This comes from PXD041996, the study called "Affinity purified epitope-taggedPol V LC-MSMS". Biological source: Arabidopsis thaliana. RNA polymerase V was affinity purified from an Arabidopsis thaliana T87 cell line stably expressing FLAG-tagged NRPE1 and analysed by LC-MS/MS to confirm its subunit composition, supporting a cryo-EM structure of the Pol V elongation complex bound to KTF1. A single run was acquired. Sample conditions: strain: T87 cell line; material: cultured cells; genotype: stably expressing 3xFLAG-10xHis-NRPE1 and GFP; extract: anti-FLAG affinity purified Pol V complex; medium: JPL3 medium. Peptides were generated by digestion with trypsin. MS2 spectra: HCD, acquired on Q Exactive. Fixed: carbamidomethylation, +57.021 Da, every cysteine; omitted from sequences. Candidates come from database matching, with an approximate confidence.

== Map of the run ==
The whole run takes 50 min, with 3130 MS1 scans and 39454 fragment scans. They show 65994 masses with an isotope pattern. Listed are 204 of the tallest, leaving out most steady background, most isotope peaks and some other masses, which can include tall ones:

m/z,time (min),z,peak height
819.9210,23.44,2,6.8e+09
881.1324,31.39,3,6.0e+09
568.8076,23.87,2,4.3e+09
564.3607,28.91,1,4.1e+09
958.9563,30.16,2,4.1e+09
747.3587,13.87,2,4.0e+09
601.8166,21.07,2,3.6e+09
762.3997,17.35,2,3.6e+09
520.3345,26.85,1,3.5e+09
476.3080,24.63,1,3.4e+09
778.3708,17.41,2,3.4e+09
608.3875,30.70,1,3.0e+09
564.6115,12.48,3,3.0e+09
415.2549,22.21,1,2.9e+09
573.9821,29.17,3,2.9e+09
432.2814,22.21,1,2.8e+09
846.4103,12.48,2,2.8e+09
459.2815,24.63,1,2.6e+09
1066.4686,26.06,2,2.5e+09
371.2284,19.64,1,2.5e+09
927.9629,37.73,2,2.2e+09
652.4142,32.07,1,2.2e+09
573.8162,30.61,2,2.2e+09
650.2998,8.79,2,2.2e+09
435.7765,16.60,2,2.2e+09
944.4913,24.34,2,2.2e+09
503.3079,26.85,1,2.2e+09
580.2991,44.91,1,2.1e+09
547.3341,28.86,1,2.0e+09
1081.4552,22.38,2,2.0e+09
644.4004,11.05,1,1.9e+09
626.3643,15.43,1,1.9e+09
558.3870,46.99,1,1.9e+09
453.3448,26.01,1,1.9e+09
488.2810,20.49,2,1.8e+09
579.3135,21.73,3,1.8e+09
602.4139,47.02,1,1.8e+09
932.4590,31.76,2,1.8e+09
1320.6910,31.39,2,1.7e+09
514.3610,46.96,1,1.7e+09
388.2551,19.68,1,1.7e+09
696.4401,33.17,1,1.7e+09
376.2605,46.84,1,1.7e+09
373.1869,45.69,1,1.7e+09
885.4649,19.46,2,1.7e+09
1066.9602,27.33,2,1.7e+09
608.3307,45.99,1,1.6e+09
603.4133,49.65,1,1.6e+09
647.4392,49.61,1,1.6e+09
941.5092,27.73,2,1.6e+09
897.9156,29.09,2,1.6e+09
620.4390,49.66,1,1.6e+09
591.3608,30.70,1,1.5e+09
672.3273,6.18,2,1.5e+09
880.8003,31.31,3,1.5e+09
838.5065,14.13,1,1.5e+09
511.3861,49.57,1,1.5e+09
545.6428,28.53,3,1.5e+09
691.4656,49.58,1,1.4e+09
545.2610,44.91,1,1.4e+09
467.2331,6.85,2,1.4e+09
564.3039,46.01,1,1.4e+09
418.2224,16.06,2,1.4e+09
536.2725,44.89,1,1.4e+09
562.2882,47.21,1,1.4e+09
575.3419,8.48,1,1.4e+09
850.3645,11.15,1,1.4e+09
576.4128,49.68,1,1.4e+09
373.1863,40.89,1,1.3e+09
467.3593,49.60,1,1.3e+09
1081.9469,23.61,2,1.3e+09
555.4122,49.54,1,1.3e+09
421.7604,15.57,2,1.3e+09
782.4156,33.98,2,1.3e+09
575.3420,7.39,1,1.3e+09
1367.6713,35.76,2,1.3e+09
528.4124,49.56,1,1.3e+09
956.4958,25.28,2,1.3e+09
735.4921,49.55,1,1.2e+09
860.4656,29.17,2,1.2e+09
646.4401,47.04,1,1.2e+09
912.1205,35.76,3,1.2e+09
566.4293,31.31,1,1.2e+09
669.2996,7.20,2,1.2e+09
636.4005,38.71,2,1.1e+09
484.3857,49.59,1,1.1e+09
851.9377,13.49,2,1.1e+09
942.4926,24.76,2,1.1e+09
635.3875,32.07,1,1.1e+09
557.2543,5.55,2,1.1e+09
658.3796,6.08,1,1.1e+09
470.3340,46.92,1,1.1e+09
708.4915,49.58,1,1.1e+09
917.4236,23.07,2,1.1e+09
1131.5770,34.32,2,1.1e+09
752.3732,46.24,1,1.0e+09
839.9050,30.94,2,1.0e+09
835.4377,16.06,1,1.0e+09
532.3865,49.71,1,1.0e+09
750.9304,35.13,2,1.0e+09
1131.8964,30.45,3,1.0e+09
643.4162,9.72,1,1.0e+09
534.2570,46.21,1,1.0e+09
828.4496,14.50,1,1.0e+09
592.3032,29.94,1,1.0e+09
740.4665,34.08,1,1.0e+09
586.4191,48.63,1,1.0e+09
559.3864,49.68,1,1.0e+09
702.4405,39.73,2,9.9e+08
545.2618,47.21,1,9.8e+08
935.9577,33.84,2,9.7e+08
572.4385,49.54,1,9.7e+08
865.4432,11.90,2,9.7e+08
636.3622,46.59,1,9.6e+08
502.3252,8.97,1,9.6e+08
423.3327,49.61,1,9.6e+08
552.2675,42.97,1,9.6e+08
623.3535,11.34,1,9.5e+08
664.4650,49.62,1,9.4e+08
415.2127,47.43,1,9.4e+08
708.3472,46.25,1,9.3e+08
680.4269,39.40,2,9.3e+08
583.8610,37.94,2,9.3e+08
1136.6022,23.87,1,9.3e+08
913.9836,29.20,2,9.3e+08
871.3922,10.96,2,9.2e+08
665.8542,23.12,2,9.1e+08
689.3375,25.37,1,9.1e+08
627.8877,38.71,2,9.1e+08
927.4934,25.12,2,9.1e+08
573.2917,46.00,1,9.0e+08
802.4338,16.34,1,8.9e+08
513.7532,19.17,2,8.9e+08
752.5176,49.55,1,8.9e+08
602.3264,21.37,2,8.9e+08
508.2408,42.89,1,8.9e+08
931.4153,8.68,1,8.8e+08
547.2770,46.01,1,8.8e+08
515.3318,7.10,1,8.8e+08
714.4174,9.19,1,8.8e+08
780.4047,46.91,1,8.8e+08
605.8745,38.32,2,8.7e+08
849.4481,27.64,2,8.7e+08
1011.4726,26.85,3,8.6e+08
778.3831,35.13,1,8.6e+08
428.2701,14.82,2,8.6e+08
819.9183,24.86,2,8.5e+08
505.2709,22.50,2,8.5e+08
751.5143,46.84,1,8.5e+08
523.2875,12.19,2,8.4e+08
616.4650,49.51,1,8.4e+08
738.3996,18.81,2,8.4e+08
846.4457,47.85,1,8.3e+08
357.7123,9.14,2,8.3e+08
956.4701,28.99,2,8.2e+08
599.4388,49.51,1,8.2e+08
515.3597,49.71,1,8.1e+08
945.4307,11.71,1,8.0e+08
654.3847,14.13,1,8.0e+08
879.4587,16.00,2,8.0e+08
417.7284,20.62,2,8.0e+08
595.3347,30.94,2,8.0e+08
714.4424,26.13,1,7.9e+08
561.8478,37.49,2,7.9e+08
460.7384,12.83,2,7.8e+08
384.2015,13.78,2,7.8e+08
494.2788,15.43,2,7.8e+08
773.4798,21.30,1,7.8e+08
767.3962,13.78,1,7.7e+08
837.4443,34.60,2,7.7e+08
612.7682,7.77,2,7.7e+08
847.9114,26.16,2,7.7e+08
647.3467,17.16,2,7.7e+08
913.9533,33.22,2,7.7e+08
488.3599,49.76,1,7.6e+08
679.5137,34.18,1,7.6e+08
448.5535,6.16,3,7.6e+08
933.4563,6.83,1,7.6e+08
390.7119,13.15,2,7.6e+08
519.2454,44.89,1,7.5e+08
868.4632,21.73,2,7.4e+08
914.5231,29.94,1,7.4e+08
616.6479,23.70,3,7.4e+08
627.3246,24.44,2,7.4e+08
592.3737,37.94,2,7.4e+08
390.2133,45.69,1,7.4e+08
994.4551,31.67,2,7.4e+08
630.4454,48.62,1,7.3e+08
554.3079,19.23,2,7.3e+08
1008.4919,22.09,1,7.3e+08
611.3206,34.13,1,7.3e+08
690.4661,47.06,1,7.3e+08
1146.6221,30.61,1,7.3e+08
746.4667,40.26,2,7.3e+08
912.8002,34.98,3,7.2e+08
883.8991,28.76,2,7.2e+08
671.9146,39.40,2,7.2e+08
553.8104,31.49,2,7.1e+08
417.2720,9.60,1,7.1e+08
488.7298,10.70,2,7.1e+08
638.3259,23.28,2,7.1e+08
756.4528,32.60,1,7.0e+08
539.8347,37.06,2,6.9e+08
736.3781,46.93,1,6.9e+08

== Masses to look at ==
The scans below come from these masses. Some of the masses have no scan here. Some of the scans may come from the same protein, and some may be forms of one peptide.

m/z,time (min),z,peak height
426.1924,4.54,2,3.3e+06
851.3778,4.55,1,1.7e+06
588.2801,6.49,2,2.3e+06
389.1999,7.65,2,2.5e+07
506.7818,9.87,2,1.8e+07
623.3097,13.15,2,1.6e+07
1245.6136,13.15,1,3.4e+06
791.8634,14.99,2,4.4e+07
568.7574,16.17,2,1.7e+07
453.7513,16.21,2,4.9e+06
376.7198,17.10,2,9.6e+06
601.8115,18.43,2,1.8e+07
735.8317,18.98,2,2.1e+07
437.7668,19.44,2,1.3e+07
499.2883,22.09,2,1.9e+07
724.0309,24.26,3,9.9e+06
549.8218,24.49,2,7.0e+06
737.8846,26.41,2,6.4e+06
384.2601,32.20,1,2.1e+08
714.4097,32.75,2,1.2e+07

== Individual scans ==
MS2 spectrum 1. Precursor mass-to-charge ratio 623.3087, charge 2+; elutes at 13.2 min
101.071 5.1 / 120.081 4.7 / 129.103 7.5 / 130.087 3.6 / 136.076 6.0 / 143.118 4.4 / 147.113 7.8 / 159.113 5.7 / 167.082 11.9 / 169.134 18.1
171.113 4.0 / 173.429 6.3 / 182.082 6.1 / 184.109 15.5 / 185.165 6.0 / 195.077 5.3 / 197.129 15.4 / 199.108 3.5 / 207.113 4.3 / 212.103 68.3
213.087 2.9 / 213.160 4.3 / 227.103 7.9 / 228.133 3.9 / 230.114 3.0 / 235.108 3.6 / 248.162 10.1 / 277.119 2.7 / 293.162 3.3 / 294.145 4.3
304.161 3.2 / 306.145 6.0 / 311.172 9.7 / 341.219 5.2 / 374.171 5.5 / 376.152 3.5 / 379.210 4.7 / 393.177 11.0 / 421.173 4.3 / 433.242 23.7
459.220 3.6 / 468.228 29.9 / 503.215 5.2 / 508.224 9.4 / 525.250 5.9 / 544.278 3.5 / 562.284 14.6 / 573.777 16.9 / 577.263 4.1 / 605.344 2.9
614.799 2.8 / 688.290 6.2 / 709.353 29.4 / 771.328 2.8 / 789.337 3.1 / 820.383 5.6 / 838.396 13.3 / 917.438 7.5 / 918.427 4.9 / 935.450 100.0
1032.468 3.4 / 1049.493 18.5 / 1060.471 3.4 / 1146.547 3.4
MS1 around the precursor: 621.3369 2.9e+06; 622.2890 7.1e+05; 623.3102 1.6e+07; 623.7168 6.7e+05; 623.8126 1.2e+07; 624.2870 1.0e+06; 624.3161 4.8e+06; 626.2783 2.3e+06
Hits: {"VPNPEFEGQTK": "99%"}
Source protein: DNA gyrase subunit B, chloroplastic (GYRBC, Q9SS38) (or a close relative)
Fragment ions: 147.113 y1, 248.162 y2, 433.242 y4, 562.284 y5, 709.353 y6, 838.396 y7, 935.450 y8, 468.228 y8²⁺, 1049.493 y9, 525.250 y9²⁺, 1146.547 y10, 573.777 y10²⁺, 197.129 b2, 311.172 b3, 129.103 y1-H2O, 130.087 y1-NH3, 544.278 y5-H2O, 820.383 y7-H2O, 917.438 y8-H2O, 918.427 y8-NH3, 459.220 y8-H2O²⁺, 1032.468 y9-NH3, 293.162 b3-H2O, 294.145 b3-NH3, 169.134 a2, 614.799 prec-NH3²⁺, 184.109 internal PN-CO, 199.108 internal PE-CO, 212.103 internal PN, 227.103 internal PE, 230.114 internal QT, 277.119 internal EF, 374.171 internal PEF, 503.215 internal PEFE, 688.290 internal PEFEGQ, 101.071 Imm-Q, 120.081 Imm-F

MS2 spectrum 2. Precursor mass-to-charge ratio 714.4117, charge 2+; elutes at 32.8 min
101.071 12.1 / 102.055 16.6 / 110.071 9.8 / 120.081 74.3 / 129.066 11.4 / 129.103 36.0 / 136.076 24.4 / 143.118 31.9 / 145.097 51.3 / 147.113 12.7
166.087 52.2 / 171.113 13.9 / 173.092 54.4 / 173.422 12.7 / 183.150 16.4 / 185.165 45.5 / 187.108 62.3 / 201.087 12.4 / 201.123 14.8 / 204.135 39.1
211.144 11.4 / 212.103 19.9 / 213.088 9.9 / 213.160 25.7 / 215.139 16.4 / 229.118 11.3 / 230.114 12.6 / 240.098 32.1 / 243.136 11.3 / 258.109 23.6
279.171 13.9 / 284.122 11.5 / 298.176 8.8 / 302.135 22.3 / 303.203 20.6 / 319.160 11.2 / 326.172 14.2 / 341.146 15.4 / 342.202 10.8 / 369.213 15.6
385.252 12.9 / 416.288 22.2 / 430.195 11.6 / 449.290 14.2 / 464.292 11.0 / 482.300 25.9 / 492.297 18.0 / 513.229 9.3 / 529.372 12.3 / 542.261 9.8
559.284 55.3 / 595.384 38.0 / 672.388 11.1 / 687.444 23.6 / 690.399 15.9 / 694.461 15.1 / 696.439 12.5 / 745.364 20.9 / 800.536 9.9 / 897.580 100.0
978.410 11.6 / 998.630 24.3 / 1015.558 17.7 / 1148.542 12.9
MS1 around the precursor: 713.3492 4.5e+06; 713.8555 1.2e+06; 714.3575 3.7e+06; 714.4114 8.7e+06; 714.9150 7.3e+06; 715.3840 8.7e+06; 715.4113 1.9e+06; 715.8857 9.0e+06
Hits: {"TAEQTPLSALLVGK": "99%"}
Source protein: Aldehyde dehydrogenase family 2 member B7, mitochondrial (ALDH2B7, Q8S528)
Fragment ions: 147.113 y1, 204.135 y2, 303.203 y3, 416.288 y4, 529.372 y5, 687.444 y7, 897.580 y9, 449.290 y9²⁺, 998.630 y10, 173.092 b2, 302.135 b3, 430.195 b4, 129.103 y1-H2O, 187.108 y2-NH3, 284.122 b3-H2O, 513.229 b5-H2O, 145.097 a2, 298.176 internal PLS, 369.213 internal PLSA, 482.300 internal PLSAL, 595.384 internal PLSALL, 101.071 Imm-Q, 102.055 Imm-E

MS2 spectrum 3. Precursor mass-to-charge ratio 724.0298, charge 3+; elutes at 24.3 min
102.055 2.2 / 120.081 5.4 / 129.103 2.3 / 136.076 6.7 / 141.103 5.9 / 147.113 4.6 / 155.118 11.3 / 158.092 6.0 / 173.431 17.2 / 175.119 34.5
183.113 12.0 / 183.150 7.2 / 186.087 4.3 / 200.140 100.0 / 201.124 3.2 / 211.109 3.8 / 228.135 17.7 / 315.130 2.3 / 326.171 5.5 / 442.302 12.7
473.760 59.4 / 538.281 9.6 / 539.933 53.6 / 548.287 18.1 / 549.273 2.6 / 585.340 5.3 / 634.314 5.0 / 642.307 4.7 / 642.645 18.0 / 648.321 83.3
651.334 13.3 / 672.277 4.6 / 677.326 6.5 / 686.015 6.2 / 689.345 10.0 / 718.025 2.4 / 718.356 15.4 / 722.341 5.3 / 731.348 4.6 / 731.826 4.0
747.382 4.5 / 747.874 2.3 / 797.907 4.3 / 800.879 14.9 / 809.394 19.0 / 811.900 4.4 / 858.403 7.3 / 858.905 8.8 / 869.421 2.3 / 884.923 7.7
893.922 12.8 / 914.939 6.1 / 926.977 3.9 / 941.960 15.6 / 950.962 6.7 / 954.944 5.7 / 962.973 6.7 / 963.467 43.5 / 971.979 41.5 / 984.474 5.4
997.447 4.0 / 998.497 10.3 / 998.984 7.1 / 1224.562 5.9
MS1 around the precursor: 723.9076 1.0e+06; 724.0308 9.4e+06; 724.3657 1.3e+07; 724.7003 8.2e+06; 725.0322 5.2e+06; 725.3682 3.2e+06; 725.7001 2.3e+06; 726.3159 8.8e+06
Hits: {"NIPLDCRPEELREPFER": "99%"}
Source protein: Serine/arginine-rich SC35-like splicing factor SCL30 (SCL30, Q8L3X8)
Fragment ions: 175.119 y1, 548.287 y4, 677.326 y5, 473.760 y7²⁺, 538.281 y8²⁺, 651.334 y10²⁺, 809.394 y12²⁺, 971.979 y15²⁺, 648.321 y15³⁺, 686.015 y16³⁺, 228.135 b2, 1224.562 b10, 747.382 b12²⁺, 811.900 b13²⁺, 158.092 y1-NH3, 800.879 y12-NH3²⁺, 858.403 y13-NH3²⁺, 914.939 y14-NH3²⁺, 962.973 y15-H2O²⁺, 963.467 y15-NH3²⁺, 211.109 b2-NH3, 200.140 a2, 718.025 prec-H2O³⁺, 718.356 prec-NH3³⁺, 326.171 internal PLD, 642.307 internal PLDCR, 102.055 Imm-E, 120.081 Imm-F, 858.905 y13-NH3²⁺ isotope

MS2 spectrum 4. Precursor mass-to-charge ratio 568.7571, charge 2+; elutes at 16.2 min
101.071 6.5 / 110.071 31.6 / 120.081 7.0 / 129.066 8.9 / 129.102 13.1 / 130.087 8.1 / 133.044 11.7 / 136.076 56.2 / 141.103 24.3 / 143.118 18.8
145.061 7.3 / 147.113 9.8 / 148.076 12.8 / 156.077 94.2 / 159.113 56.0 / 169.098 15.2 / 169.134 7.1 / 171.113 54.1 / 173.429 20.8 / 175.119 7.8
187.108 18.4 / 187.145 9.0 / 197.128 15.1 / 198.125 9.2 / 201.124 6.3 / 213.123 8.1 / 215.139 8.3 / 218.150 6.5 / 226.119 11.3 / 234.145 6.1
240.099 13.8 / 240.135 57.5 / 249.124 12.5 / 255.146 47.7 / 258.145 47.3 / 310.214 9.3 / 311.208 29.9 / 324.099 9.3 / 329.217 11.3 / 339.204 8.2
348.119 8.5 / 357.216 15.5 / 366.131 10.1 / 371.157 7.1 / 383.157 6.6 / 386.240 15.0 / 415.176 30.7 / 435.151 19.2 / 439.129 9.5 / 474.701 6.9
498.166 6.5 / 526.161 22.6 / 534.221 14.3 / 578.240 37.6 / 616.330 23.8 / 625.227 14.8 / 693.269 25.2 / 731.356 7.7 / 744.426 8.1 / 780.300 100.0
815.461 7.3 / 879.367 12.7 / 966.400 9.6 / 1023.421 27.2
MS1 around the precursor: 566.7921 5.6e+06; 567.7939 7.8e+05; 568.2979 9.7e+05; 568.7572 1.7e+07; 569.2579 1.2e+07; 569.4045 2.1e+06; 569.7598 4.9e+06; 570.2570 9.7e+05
Hits: {"LGSVSDYCVH": "99%"}
Source protein: Universal stress protein PHOS32 (PHOS32, Q8VYN9) (or a close relative)
Fragment ions: 156.077 y1, 255.146 y2, 415.176 y3, 578.240 y4, 693.269 y5, 780.300 y6, 879.367 y7, 966.400 y8, 1023.421 y9, 171.113 b2, 258.145 b3, 357.216 b4, 474.701 y8-H2O²⁺, 240.135 b3-H2O, 339.204 b4-H2O, 143.118 a2, 329.217 a4, 145.061 internal GS, 159.113 internal SV-CO, 169.098 internal SV-H2O, 187.108 internal SV, 324.099 internal YC, 348.119 internal SDY-H2O, 366.131 internal SDY, 439.129 internal DYC, 526.161 internal SDYC, 110.071 Imm-H, 133.044 Imm-C(cam), 136.076 Imm-Y

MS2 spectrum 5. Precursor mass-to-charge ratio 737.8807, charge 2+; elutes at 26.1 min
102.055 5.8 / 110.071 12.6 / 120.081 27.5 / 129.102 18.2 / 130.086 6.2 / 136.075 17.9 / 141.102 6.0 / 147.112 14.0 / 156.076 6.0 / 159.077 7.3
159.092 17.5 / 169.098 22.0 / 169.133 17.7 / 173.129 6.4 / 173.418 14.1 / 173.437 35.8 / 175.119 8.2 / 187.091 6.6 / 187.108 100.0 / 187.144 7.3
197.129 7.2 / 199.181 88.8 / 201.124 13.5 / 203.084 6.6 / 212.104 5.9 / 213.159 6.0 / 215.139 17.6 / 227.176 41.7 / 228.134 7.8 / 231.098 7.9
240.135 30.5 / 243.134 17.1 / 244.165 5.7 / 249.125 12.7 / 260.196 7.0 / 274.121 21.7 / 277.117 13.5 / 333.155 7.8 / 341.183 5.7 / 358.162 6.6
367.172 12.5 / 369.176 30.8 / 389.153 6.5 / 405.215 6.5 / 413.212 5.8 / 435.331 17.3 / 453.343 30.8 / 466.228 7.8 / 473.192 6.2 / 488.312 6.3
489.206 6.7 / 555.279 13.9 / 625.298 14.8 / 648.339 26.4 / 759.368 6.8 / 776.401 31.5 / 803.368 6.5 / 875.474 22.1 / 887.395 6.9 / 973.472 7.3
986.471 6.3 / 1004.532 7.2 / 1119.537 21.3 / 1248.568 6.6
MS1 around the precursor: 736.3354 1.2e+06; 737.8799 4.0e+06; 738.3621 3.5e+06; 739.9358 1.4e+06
Hits: {"ILEDEVQCDIIK": "99%"}
Source protein: KRR-R motif-containing protein 1 (AT9943_LOCUS18663, A0A7G2F802)
Fragment ions: 147.112 y1, 260.196 y2, 488.312 y4, 648.339 y5, 776.401 y6, 875.474 y7, 1119.537 y9, 1248.568 y10, 227.176 b2, 129.102 y1-H2O, 130.086 y1-NH3, 759.368 y6-NH3, 199.181 a2, 358.162 internal LED, 389.153 internal CDI, 473.192 internal EDEV, 102.055 Imm-E

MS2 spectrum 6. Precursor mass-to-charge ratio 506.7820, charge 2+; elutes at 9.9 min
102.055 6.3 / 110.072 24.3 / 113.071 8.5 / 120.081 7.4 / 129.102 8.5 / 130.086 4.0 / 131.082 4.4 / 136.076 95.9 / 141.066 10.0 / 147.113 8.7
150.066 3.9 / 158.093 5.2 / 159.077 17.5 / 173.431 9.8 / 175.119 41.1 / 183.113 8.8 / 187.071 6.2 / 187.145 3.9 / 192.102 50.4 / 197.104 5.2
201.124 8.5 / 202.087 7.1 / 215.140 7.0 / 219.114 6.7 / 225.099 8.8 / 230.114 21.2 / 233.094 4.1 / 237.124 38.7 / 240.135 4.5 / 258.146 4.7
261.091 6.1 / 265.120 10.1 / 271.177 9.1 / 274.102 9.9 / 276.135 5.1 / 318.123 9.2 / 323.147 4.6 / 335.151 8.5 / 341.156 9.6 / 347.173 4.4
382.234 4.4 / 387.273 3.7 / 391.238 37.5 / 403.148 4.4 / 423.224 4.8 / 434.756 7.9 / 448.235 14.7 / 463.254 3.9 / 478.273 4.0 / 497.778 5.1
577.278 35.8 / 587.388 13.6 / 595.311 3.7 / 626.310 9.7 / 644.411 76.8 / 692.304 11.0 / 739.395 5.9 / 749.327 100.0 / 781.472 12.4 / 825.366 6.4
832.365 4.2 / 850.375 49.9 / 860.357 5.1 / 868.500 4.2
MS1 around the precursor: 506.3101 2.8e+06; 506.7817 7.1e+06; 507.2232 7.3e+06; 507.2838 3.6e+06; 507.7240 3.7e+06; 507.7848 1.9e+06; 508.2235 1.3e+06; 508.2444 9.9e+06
Hits: {"GSSHGSLLVR": "99%"}
Source protein: Serine/arginine-rich SC35-like splicing factor SCL30 (SCL30, Q8L3X8)
Fragment ions: 175.119 y1, 387.273 y3, 587.388 y5, 644.411 y6, 781.472 y7, 391.238 y7²⁺, 868.500 y8, 434.756 y8²⁺, 478.273 y9²⁺, 158.093 y1-NH3, 382.234 y7-H2O²⁺, 497.778 prec-H2O²⁺, 240.135 internal GSL-H2O, 258.146 internal GSL, 110.072 Imm-H

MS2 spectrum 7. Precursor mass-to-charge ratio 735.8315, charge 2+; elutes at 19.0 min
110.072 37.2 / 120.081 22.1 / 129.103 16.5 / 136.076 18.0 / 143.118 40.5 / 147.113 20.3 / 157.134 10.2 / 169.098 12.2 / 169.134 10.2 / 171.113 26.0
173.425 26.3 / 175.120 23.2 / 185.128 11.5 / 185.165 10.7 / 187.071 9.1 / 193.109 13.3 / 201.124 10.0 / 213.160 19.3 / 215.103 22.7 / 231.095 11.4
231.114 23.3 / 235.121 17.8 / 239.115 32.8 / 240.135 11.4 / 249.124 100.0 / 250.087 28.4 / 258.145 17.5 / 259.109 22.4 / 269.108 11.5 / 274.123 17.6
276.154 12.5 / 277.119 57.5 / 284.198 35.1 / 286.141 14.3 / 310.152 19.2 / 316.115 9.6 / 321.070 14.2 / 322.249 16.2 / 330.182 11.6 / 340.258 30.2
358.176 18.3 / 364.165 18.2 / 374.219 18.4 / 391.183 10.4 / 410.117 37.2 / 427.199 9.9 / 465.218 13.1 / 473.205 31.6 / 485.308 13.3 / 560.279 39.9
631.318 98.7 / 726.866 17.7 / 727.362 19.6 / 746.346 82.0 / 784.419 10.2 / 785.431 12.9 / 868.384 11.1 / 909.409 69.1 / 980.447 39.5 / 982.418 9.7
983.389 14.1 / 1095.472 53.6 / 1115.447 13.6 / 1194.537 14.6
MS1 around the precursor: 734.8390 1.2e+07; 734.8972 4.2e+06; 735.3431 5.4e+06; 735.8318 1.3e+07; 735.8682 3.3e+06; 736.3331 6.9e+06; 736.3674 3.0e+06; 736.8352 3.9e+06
Hits: {"EFVDAYDAGEAQR": "99%"}
Source protein: Serine/arginine-rich SC35-like splicing factor SCL30 (SCL30, Q8L3X8)
Fragment ions: 175.120 y1, 374.219 y3, 560.279 y5, 631.318 y6, 746.346 y7, 909.409 y8, 980.447 y9, 1095.472 y10, 1194.537 y11, 277.119 b2, 259.109 b2-H2O, 358.176 b3-H2O, 473.205 b4-H2O, 249.124 a2, 187.071 internal DA, 215.103 internal VD, 286.141 internal VDA, 120.081 Imm-F, 136.076 Imm-Y

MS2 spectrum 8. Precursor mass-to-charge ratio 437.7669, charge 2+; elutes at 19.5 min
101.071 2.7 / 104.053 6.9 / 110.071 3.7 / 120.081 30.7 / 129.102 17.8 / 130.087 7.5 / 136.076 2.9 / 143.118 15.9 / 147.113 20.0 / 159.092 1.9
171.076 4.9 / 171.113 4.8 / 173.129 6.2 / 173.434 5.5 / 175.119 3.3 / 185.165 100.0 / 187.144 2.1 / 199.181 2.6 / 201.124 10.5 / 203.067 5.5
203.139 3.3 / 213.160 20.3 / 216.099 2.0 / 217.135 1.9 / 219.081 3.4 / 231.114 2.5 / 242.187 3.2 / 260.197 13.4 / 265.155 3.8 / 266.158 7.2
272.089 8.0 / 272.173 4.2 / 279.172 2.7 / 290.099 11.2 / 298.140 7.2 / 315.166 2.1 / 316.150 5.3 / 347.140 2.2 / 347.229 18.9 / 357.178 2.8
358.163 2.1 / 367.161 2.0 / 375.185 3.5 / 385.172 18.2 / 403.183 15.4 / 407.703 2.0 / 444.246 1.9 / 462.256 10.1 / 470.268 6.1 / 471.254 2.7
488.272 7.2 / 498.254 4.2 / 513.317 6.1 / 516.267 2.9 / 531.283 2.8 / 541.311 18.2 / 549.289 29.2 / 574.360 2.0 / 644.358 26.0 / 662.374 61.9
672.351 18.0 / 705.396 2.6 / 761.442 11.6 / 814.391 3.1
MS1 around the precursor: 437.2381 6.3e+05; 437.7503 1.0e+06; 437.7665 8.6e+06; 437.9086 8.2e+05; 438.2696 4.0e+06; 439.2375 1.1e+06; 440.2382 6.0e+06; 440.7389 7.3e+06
Hits: {"LVLSDSLK": "99%"}
Source protein: T-complex protein 1 subunit gamma (CCT3, Q84WV1)
Fragment ions: 147.113 y1, 260.197 y2, 347.229 y3, 462.256 y4, 549.289 y5, 662.374 y6, 761.442 y7, 213.160 b2, 129.102 y1-H2O, 130.087 y1-NH3, 242.187 y2-H2O, 444.246 y4-H2O, 531.283 y5-H2O, 644.358 y6-H2O, 185.165 a2, 173.129 internal LS-CO, 201.124 internal LS, 203.067 internal SD, 272.089 internal SDS-H2O, 290.099 internal SDS, 298.140 internal LSD-H2O, 316.150 internal LSD, 403.183 internal LSDS

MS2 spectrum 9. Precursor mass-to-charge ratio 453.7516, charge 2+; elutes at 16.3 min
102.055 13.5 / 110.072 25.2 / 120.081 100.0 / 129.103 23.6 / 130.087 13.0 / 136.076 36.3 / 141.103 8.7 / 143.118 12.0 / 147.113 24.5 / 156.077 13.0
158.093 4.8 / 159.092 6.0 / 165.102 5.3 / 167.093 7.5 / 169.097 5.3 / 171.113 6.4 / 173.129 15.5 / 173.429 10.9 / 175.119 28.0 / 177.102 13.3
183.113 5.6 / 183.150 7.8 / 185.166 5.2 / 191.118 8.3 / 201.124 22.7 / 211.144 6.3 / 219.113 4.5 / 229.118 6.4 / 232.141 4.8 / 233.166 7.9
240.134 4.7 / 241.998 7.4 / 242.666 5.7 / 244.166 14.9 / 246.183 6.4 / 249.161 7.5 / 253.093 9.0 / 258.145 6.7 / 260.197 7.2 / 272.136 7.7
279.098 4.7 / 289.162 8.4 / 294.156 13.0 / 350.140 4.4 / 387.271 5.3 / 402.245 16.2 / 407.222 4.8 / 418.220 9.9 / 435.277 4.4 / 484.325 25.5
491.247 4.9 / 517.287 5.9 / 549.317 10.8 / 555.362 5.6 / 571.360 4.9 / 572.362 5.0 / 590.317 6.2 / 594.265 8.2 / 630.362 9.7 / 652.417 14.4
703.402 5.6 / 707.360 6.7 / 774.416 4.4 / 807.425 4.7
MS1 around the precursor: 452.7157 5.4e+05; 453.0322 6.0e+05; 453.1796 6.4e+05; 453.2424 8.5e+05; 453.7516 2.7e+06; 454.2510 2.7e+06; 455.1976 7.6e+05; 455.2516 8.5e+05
Hits: {"VAEAFLEK": "35%"}
Source protein: T-complex protein 1 subunit gamma (CCT3, Q84WV1), if the peptide is right
Fragment ions: 147.113 y1, 807.425 y7, 171.113 b2, 129.103 y1-H2O, 130.087 y1-NH3, 258.145 y2-H2O, 590.317 y5-NH3, 143.118 a2, 102.055 Imm-E, 120.081 Imm-F

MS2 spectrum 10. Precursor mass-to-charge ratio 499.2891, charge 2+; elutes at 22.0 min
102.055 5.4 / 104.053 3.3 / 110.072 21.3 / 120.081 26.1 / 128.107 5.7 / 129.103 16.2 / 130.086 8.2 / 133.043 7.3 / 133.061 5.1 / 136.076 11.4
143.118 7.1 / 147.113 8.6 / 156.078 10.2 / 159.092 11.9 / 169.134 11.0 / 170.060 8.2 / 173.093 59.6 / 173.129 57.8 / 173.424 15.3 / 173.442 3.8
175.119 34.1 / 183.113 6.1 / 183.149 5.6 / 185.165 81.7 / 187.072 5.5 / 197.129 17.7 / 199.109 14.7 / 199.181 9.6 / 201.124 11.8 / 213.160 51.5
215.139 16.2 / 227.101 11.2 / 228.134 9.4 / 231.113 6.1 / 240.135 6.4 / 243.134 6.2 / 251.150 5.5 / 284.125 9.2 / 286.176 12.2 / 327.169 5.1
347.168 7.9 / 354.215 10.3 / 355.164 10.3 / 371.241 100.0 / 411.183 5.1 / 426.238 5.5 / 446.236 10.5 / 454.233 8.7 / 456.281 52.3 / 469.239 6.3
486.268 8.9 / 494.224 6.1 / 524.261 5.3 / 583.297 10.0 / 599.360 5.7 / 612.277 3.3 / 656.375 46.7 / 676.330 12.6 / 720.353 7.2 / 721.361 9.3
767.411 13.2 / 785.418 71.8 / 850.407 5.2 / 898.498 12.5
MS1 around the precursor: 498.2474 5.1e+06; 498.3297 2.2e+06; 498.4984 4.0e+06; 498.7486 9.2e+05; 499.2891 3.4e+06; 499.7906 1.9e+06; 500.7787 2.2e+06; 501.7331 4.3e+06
Hits: {"VLEGLDPVR": "99%"}
Source protein: DNA gyrase subunit B, chloroplastic (GYRBC, Q9SS38) (or a close relative)
Fragment ions: 175.119 y1, 371.241 y3, 486.268 y4, 656.375 y6, 785.418 y7, 898.498 y8, 213.160 b2, 354.215 y3-NH3, 469.239 y4-NH3, 767.411 y7-H2O, 185.165 a2, 169.134 internal PV-CO, 187.072 internal EG, 197.129 internal PV, 215.139 internal LE-CO, 243.134 internal LE, 102.055 Imm-E

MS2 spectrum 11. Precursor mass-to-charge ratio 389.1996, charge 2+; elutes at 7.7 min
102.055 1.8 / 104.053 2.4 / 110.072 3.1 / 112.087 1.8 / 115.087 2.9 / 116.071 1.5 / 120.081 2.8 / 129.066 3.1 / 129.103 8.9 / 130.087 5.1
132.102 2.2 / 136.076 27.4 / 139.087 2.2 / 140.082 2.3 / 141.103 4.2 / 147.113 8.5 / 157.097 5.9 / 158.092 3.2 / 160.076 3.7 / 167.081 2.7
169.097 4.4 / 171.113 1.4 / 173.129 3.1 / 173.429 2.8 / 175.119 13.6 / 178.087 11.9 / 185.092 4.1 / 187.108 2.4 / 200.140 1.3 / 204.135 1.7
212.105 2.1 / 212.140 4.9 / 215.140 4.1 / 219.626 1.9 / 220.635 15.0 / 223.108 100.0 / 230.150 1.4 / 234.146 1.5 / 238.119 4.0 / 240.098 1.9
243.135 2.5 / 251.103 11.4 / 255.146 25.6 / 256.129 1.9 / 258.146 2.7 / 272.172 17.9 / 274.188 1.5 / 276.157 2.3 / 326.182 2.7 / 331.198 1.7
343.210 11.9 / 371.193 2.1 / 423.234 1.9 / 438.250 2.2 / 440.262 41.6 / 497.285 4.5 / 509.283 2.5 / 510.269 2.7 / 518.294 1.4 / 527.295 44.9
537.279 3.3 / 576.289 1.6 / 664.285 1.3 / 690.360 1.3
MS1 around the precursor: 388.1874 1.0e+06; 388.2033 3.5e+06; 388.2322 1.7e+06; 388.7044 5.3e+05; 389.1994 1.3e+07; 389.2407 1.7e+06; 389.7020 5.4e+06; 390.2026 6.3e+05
Hits: {"SYSPAPR": "99%"}
Source protein: Serine/arginine-rich SC35-like splicing factor SCL30 (SCL30, Q8L3X8)
Fragment ions: 175.119 y1, 272.172 y2, 343.210 y3, 440.262 y4, 220.635 y4²⁺, 527.295 y5, 690.360 y6, 251.103 b2, 158.092 y1-NH3, 255.146 y2-NH3, 326.182 y3-NH3, 423.234 y4-NH3, 509.283 y5-H2O, 510.269 y5-NH3, 223.108 a2, 141.103 internal PA-CO, 157.097 internal SP-CO, 167.081 internal SP-H2O, 169.097 internal PA, 185.092 internal SP, 238.119 internal SPA-H2O, 256.129 internal SPA, 112.087 Imm-R-NH3, 136.076 Imm-Y

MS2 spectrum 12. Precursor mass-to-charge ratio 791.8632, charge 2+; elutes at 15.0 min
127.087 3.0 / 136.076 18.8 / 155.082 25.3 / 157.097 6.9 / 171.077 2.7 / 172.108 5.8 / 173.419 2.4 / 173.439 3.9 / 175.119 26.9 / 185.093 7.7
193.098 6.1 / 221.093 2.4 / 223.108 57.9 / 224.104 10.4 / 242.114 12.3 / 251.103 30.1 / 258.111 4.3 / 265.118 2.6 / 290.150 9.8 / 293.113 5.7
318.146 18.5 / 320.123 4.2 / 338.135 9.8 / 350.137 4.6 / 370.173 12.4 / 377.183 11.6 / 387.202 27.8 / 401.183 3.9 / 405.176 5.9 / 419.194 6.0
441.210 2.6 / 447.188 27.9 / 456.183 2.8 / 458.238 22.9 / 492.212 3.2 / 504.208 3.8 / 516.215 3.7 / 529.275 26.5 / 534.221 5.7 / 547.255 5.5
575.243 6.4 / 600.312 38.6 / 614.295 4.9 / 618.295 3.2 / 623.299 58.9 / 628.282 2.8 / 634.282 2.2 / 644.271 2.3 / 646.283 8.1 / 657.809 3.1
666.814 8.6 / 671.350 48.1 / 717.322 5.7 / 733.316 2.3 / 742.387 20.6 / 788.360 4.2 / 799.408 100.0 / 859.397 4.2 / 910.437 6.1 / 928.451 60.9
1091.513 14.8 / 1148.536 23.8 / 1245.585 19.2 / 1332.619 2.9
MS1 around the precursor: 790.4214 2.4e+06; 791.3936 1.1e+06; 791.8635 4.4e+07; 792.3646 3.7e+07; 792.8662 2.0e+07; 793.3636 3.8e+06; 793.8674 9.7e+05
Hits: {"SYSPGYEGAAAAAPDR": "99%"}
Source protein: Serine/arginine-rich SC35-like splicing factor SCL30 (SCL30, Q8L3X8)
Fragment ions: 175.119 y1, 290.150 y2, 387.202 y3, 458.238 y4, 529.275 y5, 600.312 y6, 671.350 y7, 742.387 y8, 799.408 y9, 928.451 y10, 1091.513 y11, 1148.536 y12, 1245.585 y13, 623.299 y13²⁺, 1332.619 y14, 666.814 y14²⁺, 251.103 b2, 338.135 b3, 492.212 b5, 370.173 y3-NH3, 441.210 y4-NH3, 910.437 y10-H2O, 614.295 y13-H2O²⁺, 657.809 y14-H2O²⁺, 320.123 b3-H2O, 223.108 a2, 127.087 internal PG-CO, 155.082 internal PG, 157.097 internal SP-CO, 185.093 internal SP, 193.098 internal GY-CO, 221.093 internal GY, 224.104 internal SPG-H2O, 242.114 internal SPG, 258.111 internal EGA, 265.118 internal YE-CO, 293.113 internal YE, 318.146 internal PGY, 350.137 internal GYE, 405.176 internal YSPG, 447.188 internal PGYE, 504.208 internal PGYEG, 575.243 internal PGYEGA, 136.076 Imm-Y

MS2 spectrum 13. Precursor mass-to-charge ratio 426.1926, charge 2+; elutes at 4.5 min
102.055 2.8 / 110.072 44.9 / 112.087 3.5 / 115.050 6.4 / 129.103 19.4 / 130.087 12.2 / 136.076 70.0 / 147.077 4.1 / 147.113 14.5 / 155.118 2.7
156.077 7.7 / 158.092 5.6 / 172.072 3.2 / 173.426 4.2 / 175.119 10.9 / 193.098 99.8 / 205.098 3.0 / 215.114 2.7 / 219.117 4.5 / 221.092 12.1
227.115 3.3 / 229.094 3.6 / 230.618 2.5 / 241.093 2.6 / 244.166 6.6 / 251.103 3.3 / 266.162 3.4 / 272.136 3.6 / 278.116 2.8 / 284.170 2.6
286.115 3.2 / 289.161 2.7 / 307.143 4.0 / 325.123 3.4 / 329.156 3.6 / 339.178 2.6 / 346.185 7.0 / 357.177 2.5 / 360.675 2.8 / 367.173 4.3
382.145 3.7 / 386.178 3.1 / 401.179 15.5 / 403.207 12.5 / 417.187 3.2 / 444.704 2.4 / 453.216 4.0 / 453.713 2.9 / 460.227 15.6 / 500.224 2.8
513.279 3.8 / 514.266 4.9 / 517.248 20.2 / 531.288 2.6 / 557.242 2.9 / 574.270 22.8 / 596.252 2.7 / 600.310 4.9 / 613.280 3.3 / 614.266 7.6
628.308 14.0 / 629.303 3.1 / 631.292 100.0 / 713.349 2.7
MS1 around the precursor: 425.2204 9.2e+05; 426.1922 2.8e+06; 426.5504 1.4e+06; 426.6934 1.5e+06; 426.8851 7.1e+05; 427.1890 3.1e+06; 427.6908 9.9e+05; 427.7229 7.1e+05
Hits: {"GYGGGGGGGGR": "99%"}
Source protein: Serine/arginine-rich SC35-like splicing factor SCL30 (SCL30, Q8L3X8)
Fragment ions: 175.119 y1, 289.161 y3, 346.185 y4, 403.207 y5, 460.227 y6, 230.618 y6²⁺, 517.248 y7, 574.270 y8, 631.292 y9, 221.092 b2, 278.116 b3, 158.092 y1-NH3, 215.114 y2-NH3, 272.136 y3-NH3, 329.156 y4-NH3, 386.178 y5-NH3, 500.224 y7-NH3, 557.242 y8-NH3, 614.266 y9-NH3, 193.098 a2, 417.187 prec-H2O²⁺, 115.050 internal GG, 172.072 internal GGG, 229.094 internal GGGG, 112.087 Imm-R-NH3, 136.076 Imm-Y

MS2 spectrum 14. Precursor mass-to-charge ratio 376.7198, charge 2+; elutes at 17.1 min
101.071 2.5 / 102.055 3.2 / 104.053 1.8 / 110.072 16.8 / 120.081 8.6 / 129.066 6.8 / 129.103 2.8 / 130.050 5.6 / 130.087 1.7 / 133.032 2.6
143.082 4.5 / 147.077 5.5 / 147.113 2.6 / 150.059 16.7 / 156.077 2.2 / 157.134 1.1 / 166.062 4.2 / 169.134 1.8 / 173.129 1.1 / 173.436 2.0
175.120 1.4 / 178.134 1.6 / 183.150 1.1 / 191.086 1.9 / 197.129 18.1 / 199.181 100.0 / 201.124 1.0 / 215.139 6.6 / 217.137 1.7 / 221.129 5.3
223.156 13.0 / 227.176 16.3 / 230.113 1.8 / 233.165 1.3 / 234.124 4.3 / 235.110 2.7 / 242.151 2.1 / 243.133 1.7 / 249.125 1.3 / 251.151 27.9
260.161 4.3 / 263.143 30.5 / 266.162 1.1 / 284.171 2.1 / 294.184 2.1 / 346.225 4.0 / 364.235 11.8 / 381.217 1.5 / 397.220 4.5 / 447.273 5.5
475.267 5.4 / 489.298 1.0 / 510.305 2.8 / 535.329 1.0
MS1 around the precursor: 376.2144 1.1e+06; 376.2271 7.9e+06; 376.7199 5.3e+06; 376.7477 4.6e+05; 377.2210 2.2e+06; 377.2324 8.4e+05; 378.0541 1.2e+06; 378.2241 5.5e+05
Hits: no reliable match

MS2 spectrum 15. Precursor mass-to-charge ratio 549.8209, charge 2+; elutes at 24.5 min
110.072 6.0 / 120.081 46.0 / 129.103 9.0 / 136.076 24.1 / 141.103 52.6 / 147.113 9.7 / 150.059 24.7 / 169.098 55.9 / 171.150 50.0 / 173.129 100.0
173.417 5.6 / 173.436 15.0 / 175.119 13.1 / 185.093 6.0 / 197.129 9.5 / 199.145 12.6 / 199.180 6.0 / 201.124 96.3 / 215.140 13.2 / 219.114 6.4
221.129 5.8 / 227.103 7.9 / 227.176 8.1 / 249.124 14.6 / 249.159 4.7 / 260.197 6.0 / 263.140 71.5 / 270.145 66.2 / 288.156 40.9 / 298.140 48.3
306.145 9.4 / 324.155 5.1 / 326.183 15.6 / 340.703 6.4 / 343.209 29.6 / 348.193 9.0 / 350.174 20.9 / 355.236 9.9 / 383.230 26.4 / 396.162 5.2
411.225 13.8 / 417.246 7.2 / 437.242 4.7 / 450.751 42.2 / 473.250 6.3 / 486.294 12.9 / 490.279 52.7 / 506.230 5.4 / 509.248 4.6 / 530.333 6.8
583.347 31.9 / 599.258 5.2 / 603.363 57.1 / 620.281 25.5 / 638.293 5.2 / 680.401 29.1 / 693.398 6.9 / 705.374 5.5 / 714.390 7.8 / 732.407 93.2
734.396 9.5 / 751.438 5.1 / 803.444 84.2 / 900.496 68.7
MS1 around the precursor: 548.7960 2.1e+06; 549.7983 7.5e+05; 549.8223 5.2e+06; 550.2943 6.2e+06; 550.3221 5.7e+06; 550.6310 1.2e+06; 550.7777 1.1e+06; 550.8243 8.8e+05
Hits: {"VVPAEIFPAR": "99%"}
Source protein: Inorganic phosphate transporter 1-4 (PHT1-4, Q96303) (or a close relative)
Fragment ions: 175.119 y1, 343.209 y3, 490.279 y4, 603.363 y5, 732.407 y6, 803.444 y7, 900.496 y8, 450.751 y8²⁺, 199.145 b2, 326.183 y3-NH3, 473.250 y4-NH3, 714.390 y6-H2O, 171.150 a2, 298.140 internal PAE, 411.225 internal PAEI, 120.081 Imm-F

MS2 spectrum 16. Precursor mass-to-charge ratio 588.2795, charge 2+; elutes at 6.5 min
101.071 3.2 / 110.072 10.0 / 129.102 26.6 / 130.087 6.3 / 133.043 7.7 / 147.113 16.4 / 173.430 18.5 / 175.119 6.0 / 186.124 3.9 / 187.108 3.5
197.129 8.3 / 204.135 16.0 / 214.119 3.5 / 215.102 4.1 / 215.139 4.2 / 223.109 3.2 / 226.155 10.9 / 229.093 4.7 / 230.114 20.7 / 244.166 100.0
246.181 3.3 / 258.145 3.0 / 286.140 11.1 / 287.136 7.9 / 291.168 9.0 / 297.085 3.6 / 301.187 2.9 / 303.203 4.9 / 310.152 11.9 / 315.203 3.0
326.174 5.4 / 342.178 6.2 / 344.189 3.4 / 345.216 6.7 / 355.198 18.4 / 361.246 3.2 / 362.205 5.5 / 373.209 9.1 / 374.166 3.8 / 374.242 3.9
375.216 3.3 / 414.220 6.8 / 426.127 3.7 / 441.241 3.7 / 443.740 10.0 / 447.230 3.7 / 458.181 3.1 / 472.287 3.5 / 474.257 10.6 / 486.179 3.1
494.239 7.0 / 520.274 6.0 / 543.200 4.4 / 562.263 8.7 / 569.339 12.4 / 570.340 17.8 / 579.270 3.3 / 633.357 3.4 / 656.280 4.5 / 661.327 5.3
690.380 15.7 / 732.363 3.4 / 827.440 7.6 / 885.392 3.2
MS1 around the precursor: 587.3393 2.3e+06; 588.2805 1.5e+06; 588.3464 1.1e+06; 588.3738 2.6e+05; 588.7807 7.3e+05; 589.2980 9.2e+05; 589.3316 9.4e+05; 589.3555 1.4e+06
Hits: {"STCHGISAASGK": "99%"}
Source protein: Inorganic phosphate transporter 1-4 (PHT1-4, Q96303) (or a close relative)
Fragment ions: 147.113 y1, 204.135 y2, 291.168 y3, 362.205 y4, 520.274 y6, 633.357 y7, 690.380 y8, 827.440 y9, 414.220 y9²⁺, 494.239 y10²⁺, 486.179 b4, 543.200 b5, 656.280 b6, 885.392 b9, 129.102 y1-H2O, 130.087 y1-NH3, 186.124 y2-H2O, 187.108 y2-NH3, 458.181 a4, 579.270 prec-H2O²⁺, 230.114 internal SAA, 258.145 internal GIS, 287.136 internal AASG, 110.072 Imm-H, 133.043 Imm-C(cam)

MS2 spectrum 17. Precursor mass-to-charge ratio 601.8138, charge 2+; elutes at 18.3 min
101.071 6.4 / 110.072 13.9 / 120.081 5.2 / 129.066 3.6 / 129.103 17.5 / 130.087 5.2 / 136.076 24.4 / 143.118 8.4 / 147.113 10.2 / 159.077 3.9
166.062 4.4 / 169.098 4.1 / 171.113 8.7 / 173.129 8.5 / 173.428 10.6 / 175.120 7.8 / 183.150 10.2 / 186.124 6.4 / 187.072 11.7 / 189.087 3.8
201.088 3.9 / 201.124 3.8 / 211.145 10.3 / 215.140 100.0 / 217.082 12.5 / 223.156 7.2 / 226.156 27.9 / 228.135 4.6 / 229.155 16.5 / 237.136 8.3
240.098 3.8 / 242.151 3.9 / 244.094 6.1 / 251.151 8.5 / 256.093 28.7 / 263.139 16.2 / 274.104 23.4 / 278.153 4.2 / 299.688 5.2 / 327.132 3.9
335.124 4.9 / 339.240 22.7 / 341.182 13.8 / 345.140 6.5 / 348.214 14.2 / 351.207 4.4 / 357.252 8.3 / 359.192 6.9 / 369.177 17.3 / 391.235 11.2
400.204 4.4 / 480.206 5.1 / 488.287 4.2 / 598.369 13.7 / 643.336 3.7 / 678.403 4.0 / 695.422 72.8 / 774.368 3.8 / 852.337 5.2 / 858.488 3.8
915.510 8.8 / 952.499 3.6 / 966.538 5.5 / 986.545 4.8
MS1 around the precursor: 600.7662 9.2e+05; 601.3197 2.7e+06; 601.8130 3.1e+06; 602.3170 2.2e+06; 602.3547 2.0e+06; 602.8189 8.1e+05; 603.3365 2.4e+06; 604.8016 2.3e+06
Hits: {"TDAGYPPGIGVR": "99%"}
Source protein: Inorganic phosphate transporter 1-4 (PHT1-4, Q96303) (or a close relative)
Fragment ions: 175.120 y1, 598.369 y6, 299.688 y6²⁺, 695.422 y7, 348.214 y7²⁺, 858.488 y8, 915.510 y9, 986.545 y10, 217.082 b2, 345.140 b4, 327.132 b4-H2O, 189.087 a2, 228.135 internal GIG, 244.094 internal DAG, 136.076 Imm-Y

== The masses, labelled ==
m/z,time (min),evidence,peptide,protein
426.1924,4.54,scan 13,GYGGGGGGGGR,SCL30
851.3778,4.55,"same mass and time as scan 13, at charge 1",GYGGGGGGGGR,SCL30
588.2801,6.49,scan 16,STCHGISAASGK,PHT1-4 (or a close relative)
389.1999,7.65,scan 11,SYSPAPR,SCL30
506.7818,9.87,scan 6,GSSHGSLLVR,SCL30
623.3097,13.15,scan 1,VPNPEFEGQTK,GYRBC (or a close relative)
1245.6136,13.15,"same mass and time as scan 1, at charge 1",VPNPEFEGQTK,GYRBC (or a close relative)
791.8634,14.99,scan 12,SYSPGYEGAAAAAPDR,SCL30
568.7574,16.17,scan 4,LGSVSDYCVH,PHOS32 (or a close relative)
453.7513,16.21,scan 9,VAEAFLEK (only a guess),"CCT3, if the peptide is right"
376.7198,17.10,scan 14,not assigned,-
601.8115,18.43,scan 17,TDAGYPPGIGVR,PHT1-4 (or a close relative)
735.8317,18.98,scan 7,EFVDAYDAGEAQR,SCL30
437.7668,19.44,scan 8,LVLSDSLK,CCT3
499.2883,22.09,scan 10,VLEGLDPVR,GYRBC (or a close relative)
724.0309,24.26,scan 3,NIPLDCRPEELREPFER,SCL30
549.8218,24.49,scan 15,VVPAEIFPAR,PHT1-4 (or a close relative)
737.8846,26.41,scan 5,ILEDEVQCDIIK,KRR-R motif-containing protein 1 (A0A7G2F802)
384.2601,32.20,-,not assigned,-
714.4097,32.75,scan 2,TAEQTPLSALLVGK,ALDH2B7

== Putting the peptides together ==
- Scans 1 and 10: 2 peptides of DNA gyrase subunit B, chloroplastic (GYRBC, Q9SS38). These scans cover residues 96-104 and 420-430 of its 730 residues. Each could also come from a close relative.
- Scans 3, 6, 7, 11, 12 and 13: 6 peptides of Serine/arginine-rich SC35-like splicing factor SCL30 (SCL30, Q8L3X8). These scans cover residues 31-41, 43-69, 94-106, 180-186 and 204-219 of its 262 residues.
- Scans 15, 16 and 17: 3 peptides of Inorganic phosphate transporter 1-4 (PHT1-4, Q96303). These scans cover residues 427-436, 439-450 and 472-483 of its 534 residues. Each could also come from a close relative.